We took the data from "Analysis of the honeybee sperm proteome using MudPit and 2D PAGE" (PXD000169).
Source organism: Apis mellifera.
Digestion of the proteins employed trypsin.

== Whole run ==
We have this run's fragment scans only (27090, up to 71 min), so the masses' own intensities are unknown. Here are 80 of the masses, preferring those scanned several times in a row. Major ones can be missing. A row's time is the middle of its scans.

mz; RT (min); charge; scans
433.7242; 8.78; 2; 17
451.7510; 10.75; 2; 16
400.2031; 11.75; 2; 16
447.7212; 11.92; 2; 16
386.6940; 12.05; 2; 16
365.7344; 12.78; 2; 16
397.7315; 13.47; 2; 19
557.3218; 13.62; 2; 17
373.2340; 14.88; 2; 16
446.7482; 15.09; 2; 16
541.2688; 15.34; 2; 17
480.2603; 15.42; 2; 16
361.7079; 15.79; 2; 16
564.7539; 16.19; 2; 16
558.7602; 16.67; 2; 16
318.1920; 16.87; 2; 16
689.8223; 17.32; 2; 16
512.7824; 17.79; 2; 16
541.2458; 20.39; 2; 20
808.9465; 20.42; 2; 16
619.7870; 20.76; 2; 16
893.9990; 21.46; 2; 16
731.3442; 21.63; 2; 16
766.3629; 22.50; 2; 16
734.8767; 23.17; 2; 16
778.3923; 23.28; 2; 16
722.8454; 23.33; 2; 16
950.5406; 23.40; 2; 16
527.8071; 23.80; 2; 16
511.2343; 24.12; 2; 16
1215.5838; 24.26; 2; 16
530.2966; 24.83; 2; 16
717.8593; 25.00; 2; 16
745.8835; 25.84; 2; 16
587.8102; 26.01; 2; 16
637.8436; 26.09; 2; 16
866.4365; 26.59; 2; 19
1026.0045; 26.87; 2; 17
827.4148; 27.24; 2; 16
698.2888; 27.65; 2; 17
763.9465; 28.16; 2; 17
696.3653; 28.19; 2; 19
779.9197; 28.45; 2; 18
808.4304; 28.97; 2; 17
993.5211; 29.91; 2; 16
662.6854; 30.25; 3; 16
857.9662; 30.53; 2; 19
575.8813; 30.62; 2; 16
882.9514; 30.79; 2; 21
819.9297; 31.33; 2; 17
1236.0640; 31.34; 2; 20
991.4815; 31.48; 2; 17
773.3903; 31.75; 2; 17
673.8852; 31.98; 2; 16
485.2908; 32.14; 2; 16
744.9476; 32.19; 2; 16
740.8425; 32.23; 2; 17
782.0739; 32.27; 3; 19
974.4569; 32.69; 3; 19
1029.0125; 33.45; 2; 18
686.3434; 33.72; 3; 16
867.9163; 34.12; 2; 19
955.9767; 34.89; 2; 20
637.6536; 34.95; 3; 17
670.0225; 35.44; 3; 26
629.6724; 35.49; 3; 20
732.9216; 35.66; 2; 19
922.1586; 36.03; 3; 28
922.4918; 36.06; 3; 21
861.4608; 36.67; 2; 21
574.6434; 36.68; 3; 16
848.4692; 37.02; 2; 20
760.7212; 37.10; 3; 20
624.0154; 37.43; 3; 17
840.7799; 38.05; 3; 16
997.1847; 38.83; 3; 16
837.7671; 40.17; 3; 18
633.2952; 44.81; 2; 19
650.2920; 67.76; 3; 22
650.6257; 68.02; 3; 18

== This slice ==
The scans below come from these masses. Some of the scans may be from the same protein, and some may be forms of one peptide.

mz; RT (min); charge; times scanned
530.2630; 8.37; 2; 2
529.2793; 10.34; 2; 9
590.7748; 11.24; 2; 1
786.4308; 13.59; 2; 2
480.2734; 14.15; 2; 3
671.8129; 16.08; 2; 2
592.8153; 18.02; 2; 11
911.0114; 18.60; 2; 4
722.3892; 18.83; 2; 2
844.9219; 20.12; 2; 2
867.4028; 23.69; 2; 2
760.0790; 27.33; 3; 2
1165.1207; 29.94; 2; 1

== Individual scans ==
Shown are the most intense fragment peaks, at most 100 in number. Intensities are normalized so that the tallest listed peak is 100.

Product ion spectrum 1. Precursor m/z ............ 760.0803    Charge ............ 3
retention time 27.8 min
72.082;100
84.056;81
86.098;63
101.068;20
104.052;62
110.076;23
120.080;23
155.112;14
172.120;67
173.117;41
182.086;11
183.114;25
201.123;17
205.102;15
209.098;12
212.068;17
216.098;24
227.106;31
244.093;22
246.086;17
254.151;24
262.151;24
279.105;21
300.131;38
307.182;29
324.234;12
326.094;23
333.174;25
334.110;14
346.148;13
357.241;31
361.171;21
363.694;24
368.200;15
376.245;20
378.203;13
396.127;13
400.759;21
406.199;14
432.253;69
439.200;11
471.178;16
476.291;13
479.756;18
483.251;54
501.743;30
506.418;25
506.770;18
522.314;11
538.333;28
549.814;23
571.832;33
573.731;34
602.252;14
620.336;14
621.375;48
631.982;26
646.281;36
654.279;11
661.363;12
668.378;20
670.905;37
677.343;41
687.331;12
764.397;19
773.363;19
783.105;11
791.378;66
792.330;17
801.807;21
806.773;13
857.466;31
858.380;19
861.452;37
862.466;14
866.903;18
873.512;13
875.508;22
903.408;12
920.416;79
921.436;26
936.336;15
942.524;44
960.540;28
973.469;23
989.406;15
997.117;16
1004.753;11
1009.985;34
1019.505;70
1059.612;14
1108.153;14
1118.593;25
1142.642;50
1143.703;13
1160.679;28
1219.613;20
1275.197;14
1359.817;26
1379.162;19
Proposed sequence: VTAIHPELVVTVVENGGMLGSR, almost certain, 99%
Fragment ions: 72.08 imm. V, 86.10 imm. L/I, 104.05 imm. M, 183.11 b2-H2O+, 201.12 b2+, 216.10 int. EN-CO, 227.11 int. PE, 244.09 int. EN, 246.09 int. GGM, 254.15 b3-H2O+, 262.15 y2+, 432.25 y4+, 501.74 y10-NH3++, 522.31 b5+, 571.83 b11-H2O++, 620.34 y6+, 621.38 b12-H2O++, 670.91 b13-H2O++, 677.34 y7+, 773.36 y8-H2O+, 791.38 y8+, 861.45 b8+, 862.47 b8+ iso1, 903.41 y9-NH3+, 920.42 y9+, 942.52 b9-H2O+, 960.54 b9+, 1019.51 y10+, 1059.61 b10+, 1118.59 y11+, 1142.64 b11-H2O+, 1160.68 b11+, 1219.61 y12+

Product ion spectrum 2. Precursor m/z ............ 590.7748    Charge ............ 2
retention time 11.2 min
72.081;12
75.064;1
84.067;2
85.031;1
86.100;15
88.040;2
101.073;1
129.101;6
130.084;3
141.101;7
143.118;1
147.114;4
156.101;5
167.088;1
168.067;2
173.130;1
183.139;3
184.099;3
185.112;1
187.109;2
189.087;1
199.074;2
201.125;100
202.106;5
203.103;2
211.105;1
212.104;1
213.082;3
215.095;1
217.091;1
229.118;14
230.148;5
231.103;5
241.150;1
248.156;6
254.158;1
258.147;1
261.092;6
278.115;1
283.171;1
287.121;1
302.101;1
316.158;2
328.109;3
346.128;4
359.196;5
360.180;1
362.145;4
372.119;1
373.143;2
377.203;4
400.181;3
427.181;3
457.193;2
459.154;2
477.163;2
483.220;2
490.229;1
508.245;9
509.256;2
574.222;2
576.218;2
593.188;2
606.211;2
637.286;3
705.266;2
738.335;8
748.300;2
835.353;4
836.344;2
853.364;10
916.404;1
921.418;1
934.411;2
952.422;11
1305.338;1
Proposed sequence: DIVDTEMETK, almost certain, 99%
Fragment ions: 72.08 imm. V, 88.04 a1+, 129.10 y1-H2O+, 130.08 y1-NH3+, 147.11 y1+, 201.13 a2+, 211.11 b2-H2O+, 229.12 b2+, 230.15 y2-H2O+, 248.16 y2+, 261.09 int. EM, 328.11 int. DTE-H2O, 346.13 int. DTE, 359.20 y3-H2O+, 360.18 y3-NH3+, 377.20 y3+, 427.18 y7++, 477.16 int. DTEM, 490.23 y4-H2O+, 508.25 y4+, 509.26 y4+ iso1, 637.29 y5+, 738.34 y6+, 835.35 y7-H2O+, 836.34 y7-NH3+, 853.36 y7+, 934.41 y8-H2O+, 952.42 y8+

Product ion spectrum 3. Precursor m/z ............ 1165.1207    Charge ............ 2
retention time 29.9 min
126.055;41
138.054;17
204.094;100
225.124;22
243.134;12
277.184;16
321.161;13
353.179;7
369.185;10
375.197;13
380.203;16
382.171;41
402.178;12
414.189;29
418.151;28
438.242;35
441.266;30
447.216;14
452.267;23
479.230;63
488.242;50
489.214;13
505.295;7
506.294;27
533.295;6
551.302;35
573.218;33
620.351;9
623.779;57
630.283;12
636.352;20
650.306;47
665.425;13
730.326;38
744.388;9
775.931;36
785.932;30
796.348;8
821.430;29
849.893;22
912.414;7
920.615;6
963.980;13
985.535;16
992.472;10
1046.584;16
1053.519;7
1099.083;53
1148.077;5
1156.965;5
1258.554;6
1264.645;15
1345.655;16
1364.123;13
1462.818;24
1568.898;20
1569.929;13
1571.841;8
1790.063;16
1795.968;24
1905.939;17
Proposed sequence: none found

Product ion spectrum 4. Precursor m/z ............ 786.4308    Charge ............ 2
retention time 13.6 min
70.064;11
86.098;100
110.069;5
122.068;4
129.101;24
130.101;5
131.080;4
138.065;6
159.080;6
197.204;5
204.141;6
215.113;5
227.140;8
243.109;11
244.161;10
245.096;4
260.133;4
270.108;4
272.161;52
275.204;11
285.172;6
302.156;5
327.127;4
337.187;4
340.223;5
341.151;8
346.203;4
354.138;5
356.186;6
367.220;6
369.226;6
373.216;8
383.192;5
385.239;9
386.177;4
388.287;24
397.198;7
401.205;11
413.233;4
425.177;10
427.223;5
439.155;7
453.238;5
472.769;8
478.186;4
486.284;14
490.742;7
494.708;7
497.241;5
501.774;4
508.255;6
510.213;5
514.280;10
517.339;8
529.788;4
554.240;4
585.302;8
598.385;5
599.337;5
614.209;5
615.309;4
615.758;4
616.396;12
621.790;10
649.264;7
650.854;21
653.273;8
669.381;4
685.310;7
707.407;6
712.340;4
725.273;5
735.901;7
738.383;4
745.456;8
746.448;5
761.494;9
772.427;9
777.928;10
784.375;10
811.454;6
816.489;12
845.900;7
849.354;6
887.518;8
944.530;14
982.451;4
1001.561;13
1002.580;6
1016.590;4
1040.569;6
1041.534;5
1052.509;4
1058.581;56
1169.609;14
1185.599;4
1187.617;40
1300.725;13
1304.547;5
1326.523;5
Proposed sequence: TGLLEGGGAAEVELKK, almost certain, 99%
Fragment ions: 86.10 imm. L/I, 129.10 y1-H2O+, 131.08 a2+, 159.08 b2+, 243.11 int. GGGA, 244.16 a3+, 272.16 b3+, 275.20 y2+, 367.22 b4-H2O+, 385.24 b4+, 388.29 y3+, 413.23 int. GLLE, 472.77 y9++, 486.28 a5+, 514.28 b5+, 517.34 y4+, 529.79 y11++, 585.30 y12-H2O++, 598.39 y5-H2O+, 616.40 y5+, 650.85 y13++, 707.41 y14++, 735.90 y15++, 738.38 b9-H2O+, 745.46 y6+, 746.45 y6+ iso1, 777.93 precursor-NH3++, 816.49 y7+, 887.52 y8+, 944.53 y9+, 1001.56 y10+, 1002.58 y10+ iso1, 1040.57 y11-H2O+, 1041.53 y11-NH3+, 1058.58 y11+, 1169.61 y12-H2O+, 1187.62 y12+, 1300.73 y13+

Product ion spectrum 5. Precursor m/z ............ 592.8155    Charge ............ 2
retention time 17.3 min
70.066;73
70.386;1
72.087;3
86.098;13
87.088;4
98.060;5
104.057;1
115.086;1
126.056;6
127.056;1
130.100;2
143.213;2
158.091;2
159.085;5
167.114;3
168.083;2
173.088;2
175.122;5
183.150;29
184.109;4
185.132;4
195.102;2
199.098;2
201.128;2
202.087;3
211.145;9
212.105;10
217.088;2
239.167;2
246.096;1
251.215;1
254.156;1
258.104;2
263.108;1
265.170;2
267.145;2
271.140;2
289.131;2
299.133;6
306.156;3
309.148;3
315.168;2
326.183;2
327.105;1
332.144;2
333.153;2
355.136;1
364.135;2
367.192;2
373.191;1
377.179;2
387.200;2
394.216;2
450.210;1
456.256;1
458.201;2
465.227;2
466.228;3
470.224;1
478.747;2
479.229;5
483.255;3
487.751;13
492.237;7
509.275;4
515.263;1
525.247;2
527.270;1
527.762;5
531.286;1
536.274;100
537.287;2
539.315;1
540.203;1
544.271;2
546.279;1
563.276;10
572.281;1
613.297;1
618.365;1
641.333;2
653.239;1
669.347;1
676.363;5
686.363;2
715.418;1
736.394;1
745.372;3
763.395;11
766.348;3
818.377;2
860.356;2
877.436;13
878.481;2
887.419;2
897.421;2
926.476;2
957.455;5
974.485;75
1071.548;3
Proposed sequence: IPPNSLAWMR, almost certain, 99%
Fragment ions: 70.07 imm. P, 86.10 imm. L/I, 158.09 y1-NH3+, 175.12 y1+, 183.15 a2+, 184.11 int. PN-CO, 185.13 int. LA, 202.09 int. NS, 211.15 b2+, 212.11 int. PN, 289.13 y2-NH3+, 299.13 int. PNS, 306.16 y2+, 315.17 int. NSL, 373.19 y6-H2O++, 478.75 y8-H2O++, 479.23 y8-NH3++, 483.26 int. PNSLA, 487.75 y8++, 492.24 y3+, 509.28 b5+, 527.27 y9-H2O++, 527.76 y9-NH3++, 536.27 y9++, 563.28 y4+, 676.36 y5+, 745.37 y6-H2O+, 763.40 y6+, 877.44 y7+, 957.46 y8-NH3+, 974.49 y8+, 1071.55 y9+

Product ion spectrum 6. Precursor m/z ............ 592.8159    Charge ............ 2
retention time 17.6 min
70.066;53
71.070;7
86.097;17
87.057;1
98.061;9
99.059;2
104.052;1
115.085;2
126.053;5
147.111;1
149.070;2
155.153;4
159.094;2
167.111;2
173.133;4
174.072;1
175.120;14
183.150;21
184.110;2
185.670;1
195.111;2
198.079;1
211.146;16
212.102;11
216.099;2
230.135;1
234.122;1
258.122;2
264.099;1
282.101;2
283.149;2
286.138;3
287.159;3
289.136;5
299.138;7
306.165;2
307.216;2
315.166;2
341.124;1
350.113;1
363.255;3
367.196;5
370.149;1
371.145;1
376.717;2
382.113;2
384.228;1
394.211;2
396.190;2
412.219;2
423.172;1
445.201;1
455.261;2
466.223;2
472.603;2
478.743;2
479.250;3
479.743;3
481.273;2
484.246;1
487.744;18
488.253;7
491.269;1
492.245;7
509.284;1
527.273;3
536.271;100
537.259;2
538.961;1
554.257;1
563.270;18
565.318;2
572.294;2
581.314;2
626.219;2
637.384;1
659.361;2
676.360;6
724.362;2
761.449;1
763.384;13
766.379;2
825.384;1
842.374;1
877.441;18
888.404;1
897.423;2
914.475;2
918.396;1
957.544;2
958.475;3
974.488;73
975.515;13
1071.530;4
The same precursor as scan 5 and at about the same time. The peaks in common include that scan's y4+, y5+, y6+, y7+, y8+, y8++, y9+ and y9++.
Proposed sequence: IPPNSLAWMR, almost certain, 99%
Fragment ions: 70.07 imm. P, 71.07 imm. P iso1, 86.10 imm. L/I, 87.06 imm. N, 104.05 imm. M, 159.09 imm. W, 175.12 y1+, 183.15 a2+, 184.11 int. PN-CO, 195.11 int. PP, 211.15 b2+, 212.10 int. PN, 258.12 int. AW, 289.14 y2-NH3+, 299.14 int. PNS, 306.17 y2+, 315.17 int. NSL, 396.19 int. PPNS, 412.22 int. PNSL, 478.74 y8-H2O++, 479.25 y8-NH3++, 481.27 a5+, 487.74 y8++, 488.25 y8++ iso1, 491.27 b5-H2O+, 492.25 y3+, 509.28 b5+, 527.27 y9-H2O++, 536.27 y9++, 563.27 y4+, 676.36 y5+, 763.38 y6+, 877.44 y7+, 974.49 y8+, 1071.53 y9+

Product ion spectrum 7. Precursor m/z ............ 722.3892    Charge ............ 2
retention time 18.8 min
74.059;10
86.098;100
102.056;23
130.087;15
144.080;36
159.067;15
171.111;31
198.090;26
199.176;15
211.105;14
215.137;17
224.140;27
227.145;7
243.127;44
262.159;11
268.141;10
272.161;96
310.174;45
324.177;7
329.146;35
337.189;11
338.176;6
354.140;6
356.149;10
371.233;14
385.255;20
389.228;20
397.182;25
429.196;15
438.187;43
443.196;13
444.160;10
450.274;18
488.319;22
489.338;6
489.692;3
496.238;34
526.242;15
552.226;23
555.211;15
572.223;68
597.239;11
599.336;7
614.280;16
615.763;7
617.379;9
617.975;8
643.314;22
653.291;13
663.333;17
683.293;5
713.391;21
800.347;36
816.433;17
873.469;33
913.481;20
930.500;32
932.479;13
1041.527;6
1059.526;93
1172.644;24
Against scan 4, this peptide measures about 128.08 Da lighter. The peaks in common include scan 4's b3+. Shifted by that mass: scan 4's y5+ to 488.32 (y4+ here), y9+ to 816.43 (y8+ here), y10+ to 873.47 (y9+ here), y11+ to 930.50 (y10+ here), y12+ to 1059.53 (y11+ here).
Proposed sequence: TGLLEGGGAAEVELK, almost certain, 99%
Fragment ions: 74.06 a1+, 86.10 imm. L/I, 102.06 imm. E, 130.09 y1-NH3+, 171.11 int. GL, 272.16 b3+, 329.15 int. GAAE, 371.23 y3-H2O+, 385.26 b4+, 389.23 y3+, 429.20 int. AEVE, 488.32 y4+, 599.34 y5-H2O+, 663.33 y14-NH3++, 713.39 precursor-H2O++, 816.43 y8+, 873.47 y9+, 913.48 y10-NH3+, 930.50 y10+, 1041.53 y11-H2O+, 1059.53 y11+, 1172.64 y12+

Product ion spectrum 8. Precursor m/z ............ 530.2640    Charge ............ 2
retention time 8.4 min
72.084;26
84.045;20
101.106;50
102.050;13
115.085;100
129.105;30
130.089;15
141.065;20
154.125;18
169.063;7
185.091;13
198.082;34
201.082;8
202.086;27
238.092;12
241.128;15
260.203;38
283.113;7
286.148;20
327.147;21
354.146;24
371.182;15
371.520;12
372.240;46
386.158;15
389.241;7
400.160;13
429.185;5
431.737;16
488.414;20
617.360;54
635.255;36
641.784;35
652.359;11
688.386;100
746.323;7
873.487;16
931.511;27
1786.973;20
Proposed sequence: EGGGAAEVELK, highly likely, 90%
Fragment ions: 72.08 imm. V, 84.05 imm. E-H2O, 101.11 imm. K, 129.11 y1-H2O+, 130.09 y1-NH3+, 169.06 b2-H2O+, 260.20 y2+, 283.11 b4-H2O+, 354.15 b5-H2O+, 389.24 y3+, 617.36 y5+, 688.39 y6+, 873.49 y9+

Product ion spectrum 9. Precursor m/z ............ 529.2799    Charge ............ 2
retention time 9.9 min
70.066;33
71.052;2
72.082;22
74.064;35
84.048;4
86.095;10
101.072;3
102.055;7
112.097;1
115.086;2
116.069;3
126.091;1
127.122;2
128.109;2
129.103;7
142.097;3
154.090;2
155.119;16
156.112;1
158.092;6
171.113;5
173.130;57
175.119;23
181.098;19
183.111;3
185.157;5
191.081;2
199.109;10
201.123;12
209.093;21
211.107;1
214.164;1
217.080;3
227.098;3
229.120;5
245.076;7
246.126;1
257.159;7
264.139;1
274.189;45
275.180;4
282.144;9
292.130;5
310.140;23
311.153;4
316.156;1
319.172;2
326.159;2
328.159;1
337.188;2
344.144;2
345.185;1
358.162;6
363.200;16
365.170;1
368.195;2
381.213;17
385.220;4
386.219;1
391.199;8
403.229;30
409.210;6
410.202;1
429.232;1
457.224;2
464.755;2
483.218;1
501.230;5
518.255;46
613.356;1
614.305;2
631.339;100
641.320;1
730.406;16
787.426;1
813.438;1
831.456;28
Proposed sequence: unidentified

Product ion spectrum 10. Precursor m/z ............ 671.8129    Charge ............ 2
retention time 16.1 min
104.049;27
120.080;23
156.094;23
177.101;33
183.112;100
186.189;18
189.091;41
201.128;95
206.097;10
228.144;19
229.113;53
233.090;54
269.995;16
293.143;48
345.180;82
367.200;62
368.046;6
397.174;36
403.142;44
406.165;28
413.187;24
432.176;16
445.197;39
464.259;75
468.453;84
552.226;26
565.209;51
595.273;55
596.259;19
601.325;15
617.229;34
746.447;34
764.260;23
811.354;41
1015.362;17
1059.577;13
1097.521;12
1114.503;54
Proposed sequence: no peptide assigned

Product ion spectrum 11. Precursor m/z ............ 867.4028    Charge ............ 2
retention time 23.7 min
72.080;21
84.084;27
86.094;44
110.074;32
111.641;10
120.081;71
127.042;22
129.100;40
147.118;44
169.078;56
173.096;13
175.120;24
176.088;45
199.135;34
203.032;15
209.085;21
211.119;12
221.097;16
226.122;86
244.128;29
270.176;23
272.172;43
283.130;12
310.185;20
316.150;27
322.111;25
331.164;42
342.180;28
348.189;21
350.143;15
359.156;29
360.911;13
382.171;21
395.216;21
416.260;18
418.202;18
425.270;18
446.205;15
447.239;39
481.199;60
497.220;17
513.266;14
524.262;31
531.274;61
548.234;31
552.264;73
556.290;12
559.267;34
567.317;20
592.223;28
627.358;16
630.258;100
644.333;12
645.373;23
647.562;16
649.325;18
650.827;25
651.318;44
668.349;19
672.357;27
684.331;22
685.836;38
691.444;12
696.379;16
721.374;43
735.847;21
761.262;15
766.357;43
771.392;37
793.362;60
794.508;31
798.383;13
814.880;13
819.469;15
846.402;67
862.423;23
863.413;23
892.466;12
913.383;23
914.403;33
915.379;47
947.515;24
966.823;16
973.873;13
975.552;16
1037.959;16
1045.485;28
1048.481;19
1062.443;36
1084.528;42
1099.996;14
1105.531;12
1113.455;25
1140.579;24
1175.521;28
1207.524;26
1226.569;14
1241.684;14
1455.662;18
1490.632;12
Proposed sequence: DKSDLIFGVEHEVDM, almost certain, 99%
Fragment ions: 72.08 imm. V, 84.08 imm. K-NH3, 86.09 imm. L/I, 120.08 imm. F, 226.12 b2-H2O+, 244.13 b2+, 316.15 int. SDL, 331.16 b3+, 446.21 b4+, 481.20 int. HEVD, 531.27 a5+, 559.27 b5+, 630.26 y5+, 672.36 b6+, 685.84 b12++, 915.38 y8+, 947.52 a9+, 975.55 b9+, 1062.44 y9+, 1175.52 y10+, 1490.63 y13+

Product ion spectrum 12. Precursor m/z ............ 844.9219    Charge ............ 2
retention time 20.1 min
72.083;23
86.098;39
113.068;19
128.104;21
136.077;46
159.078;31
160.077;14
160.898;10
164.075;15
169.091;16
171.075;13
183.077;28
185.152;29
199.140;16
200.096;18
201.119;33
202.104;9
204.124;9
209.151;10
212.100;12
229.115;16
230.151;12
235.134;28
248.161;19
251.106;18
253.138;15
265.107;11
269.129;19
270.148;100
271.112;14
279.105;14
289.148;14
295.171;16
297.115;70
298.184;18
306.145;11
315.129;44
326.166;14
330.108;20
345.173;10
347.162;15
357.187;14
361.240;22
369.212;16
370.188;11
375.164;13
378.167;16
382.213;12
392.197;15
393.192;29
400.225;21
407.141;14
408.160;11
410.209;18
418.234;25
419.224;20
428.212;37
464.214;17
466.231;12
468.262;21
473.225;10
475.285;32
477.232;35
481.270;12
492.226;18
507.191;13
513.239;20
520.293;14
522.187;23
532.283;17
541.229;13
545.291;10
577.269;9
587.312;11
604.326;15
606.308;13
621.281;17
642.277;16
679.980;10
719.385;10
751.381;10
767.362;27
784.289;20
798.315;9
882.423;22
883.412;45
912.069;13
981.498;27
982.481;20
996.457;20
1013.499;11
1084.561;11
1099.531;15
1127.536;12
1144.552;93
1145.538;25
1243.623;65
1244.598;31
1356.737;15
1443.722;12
Proposed sequence: GTSSIVYVDYENITK, almost certain, 99%
Fragment ions: 72.08 imm. V, 86.10 imm. L/I, 136.08 imm. Y, 159.08 b2+, 230.15 y2-H2O+, 248.16 y2+, 315.13 b4-H2O+, 361.24 y3+, 378.17 int. YVD, 428.21 b5-H2O+, 475.29 y4+, 477.23 int. VYVD, 522.19 int. DYEN, 541.23 int. YVDY, 545.29 b6+, 587.31 y5-NH3+, 604.33 y5+, 882.42 y7+, 981.50 y8+, 1127.54 y9-NH3+, 1144.55 y9+, 1145.54 y9+ iso1, 1243.62 y10+, 1356.74 y11+, 1443.72 y12+

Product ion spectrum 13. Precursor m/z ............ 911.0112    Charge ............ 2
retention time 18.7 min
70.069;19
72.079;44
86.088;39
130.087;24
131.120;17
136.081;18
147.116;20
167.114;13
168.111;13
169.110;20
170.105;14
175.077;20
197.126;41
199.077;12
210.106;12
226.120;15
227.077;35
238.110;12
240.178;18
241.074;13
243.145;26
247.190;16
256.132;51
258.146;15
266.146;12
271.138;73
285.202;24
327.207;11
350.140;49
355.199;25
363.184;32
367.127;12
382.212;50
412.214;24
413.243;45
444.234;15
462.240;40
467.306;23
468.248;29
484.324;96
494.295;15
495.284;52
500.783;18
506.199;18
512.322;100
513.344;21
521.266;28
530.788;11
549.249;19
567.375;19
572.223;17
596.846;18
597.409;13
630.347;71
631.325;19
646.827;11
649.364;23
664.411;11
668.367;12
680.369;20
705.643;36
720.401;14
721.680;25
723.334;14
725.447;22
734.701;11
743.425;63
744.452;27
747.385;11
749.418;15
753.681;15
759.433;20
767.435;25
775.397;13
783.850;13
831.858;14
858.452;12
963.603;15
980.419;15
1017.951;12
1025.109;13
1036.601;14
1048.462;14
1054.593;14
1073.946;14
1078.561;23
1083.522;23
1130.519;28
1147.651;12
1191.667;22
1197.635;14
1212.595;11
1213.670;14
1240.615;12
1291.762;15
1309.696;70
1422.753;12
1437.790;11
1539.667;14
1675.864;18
Proposed sequence: KGVNLPGTPVDLPAVSEK, almost certain, 99%
Fragment ions: 72.08 imm. V, 130.09 y1-NH3+, 147.12 y1+, 168.11 b2-H2O+, 256.13 int. PGT, 258.15 y2-H2O+, 271.14 int. GVN, 285.20 b3+, 355.20 int. GTPV, 363.18 y3+, 382.21 b4-NH3+, 444.23 y4-H2O+, 462.24 y4+, 484.32 a5+, 494.30 b5-H2O+, 495.28 b5-NH3+, 512.32 b5+, 530.79 b11-H2O++, 630.35 y6+, 646.83 y13-NH3++, 649.36 b7-NH3+, 680.37 b14++, 725.45 y7-H2O+, 743.43 y7+, 749.42 b8-H2O+, 767.44 b8+, 858.45 y8+, 1036.60 y10-H2O+, 1054.59 y10+, 1078.56 b11+, 1191.67 b12+, 1212.60 y12+, 1309.70 y13+, 1422.75 y14+, 1675.86 y17-NH3+

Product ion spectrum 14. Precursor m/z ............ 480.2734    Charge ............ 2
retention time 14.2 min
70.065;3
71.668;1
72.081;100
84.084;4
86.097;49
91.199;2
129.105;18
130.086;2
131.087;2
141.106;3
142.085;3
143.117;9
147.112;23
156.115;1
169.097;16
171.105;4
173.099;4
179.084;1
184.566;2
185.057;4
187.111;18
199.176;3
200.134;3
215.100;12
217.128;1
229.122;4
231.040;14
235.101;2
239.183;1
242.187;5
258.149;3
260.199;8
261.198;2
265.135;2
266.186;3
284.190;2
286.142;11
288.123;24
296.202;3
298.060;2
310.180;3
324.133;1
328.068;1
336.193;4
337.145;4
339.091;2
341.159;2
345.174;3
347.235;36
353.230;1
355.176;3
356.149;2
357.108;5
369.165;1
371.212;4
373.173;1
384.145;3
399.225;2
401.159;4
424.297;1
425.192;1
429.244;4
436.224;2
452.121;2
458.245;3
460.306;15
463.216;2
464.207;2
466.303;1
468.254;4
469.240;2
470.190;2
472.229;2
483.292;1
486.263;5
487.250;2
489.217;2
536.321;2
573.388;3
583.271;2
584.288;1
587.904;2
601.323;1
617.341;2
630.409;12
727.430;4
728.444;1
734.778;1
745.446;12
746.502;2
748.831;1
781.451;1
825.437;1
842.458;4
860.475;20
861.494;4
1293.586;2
Proposed sequence: VDDGLISLK, almost certain, 99%
Fragment ions: 72.08 imm. V, 86.10 imm. L/I, 129.11 y1-H2O+, 130.09 y1-NH3+, 147.11 y1+, 187.11 a2+, 215.10 b2+, 242.19 y2-H2O+, 260.20 y2+, 261.20 y2+ iso1, 286.14 int. DGL, 347.24 y3+, 399.23 int. DGLI, 401.16 int. DDGL, 460.31 y4+, 573.39 y5+, 630.41 y6+, 727.43 y7-H2O+, 728.44 y7-NH3+, 745.45 y7+, 842.46 y8-H2O+, 860.48 y8+

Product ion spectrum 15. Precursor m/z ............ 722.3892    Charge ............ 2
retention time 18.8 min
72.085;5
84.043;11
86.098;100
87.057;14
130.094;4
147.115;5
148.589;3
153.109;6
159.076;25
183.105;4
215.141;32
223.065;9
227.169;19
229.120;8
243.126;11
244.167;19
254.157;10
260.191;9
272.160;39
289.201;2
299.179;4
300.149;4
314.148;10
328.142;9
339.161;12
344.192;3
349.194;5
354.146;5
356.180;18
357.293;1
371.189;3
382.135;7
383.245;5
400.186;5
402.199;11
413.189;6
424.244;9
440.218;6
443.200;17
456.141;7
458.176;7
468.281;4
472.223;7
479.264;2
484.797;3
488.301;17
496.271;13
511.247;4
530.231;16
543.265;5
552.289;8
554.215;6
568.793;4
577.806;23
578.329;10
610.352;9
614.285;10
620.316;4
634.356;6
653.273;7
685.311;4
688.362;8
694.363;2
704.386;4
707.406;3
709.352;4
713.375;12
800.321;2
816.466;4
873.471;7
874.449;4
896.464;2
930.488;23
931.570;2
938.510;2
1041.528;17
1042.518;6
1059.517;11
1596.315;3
The same precursor as scan 7 and at about the same time. Shared peaks include that scan's b3+, y9+, y10+ and y11+.
Proposed sequence: TGLLEGGGAAEVELK, almost certain, 99%
Fragment ions: 84.04 imm. E-H2O, 86.10 imm. L/I, 147.12 y1+, 159.08 b2+, 229.12 int. EV, 244.17 a3+, 254.16 b3-H2O+, 260.19 y2+, 272.16 b3+, 300.15 int. LEG, 371.19 int. AAEV, 488.30 y4+, 496.27 b5-H2O+, 577.81 y12-H2O++, 634.36 y13-H2O++, 688.36 y6+, 713.38 precursor-H2O++, 816.47 y8+, 873.47 y9+, 930.49 y10+, 1041.53 y11-H2O+, 1042.52 y11-NH3+, 1059.52 y11+

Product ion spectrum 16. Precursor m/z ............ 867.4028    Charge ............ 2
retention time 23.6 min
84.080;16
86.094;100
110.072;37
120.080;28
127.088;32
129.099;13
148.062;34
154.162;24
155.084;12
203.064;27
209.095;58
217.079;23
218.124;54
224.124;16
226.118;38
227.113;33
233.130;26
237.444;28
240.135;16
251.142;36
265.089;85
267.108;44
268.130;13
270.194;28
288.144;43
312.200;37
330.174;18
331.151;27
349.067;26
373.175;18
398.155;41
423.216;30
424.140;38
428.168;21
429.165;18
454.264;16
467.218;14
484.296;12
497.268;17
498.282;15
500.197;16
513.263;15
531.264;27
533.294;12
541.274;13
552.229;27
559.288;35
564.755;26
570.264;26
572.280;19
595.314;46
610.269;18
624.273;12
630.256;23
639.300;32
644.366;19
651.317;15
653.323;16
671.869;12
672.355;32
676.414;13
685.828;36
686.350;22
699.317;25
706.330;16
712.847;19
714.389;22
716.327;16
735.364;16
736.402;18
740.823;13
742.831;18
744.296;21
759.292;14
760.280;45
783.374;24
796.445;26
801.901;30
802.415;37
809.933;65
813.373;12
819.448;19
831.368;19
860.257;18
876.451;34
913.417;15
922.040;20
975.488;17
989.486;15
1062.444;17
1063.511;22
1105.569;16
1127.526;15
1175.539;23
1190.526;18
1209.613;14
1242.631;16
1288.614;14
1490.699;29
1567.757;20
The same precursor as scan 11 and at about the same time. Shared peaks include that scan's b6+, b12++, y5+, y9+ and y10+.
Proposed sequence: DKSDLIFGVEHEVDM, almost certain, 99%
Fragment ions: 84.08 imm. K-NH3, 86.09 imm. L/I, 110.07 imm. H, 120.08 imm. F, 226.12 b2-H2O+, 265.09 y2+, 331.15 b3+, 428.17 b4-H2O+, 429.17 b4-NH3+, 541.27 b5-H2O+, 559.29 b5+, 630.26 y5+, 644.37 a6+, 672.36 b6+, 685.83 b12++, 735.36 b13++, 759.29 y6+, 802.42 b7-NH3+, 819.45 b7+, 876.45 b8+, 975.49 b9+, 1062.44 y9+, 1175.54 y10+, 1288.61 y11+, 1490.70 y13+, 1567.76 b14-NH3+

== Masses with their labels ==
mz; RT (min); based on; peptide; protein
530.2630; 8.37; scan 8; EGGGAAEVELK; Pyruvate kinase (A0A7M7LRZ9)
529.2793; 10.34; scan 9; unlabelled; -
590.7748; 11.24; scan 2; DIVDTEMETK; Carbonic anhydrase 3 isoform X1 (A0A7M7MUV2)
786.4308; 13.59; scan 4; TGLLEGGGAAEVELKK; Pyruvate kinase (A0A7M7LRZ9)
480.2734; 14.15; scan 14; VDDGLISLK; Pyruvate kinase (A0A7M7LRZ9)
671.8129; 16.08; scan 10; unlabelled; -
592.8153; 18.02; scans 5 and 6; IPPNSLAWMR; Carbonic anhydrase 3 isoform X1 (A0A7M7MUV2)
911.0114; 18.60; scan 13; KGVNLPGTPVDLPAVSEK; Pyruvate kinase (A0A7M7LRZ9)
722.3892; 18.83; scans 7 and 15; TGLLEGGGAAEVELK; Pyruvate kinase (A0A7M7LRZ9)
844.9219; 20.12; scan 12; GTSSIVYVDYENITK; Pyruvate kinase (A0A7M7LRZ9)
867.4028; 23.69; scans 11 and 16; DKSDLIFGVEHEVDM; Pyruvate kinase (A0A7M7LRZ9)
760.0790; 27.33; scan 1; VTAIHPELVVTVVENGGMLGSR; Pyruvate kinase (A0A7M7LRZ9)
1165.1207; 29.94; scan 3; unlabelled; -

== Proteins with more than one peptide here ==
- Scans 1, 4, 7, 8, 11, 12, 13, 14, 15 and 16: 8 peptides of Pyruvate kinase (LOC552007, A0A7M7LRZ9). These scans cover residues 164-179, 195-209 and 219-282 of its 574 residues.
- Scans 2, 5 and 6: 2 peptides of Carbonic anhydrase 3 isoform X1 (LOC100576224, A0A7M7MUV2). These scans cover residues 168-187 of its 274 residues.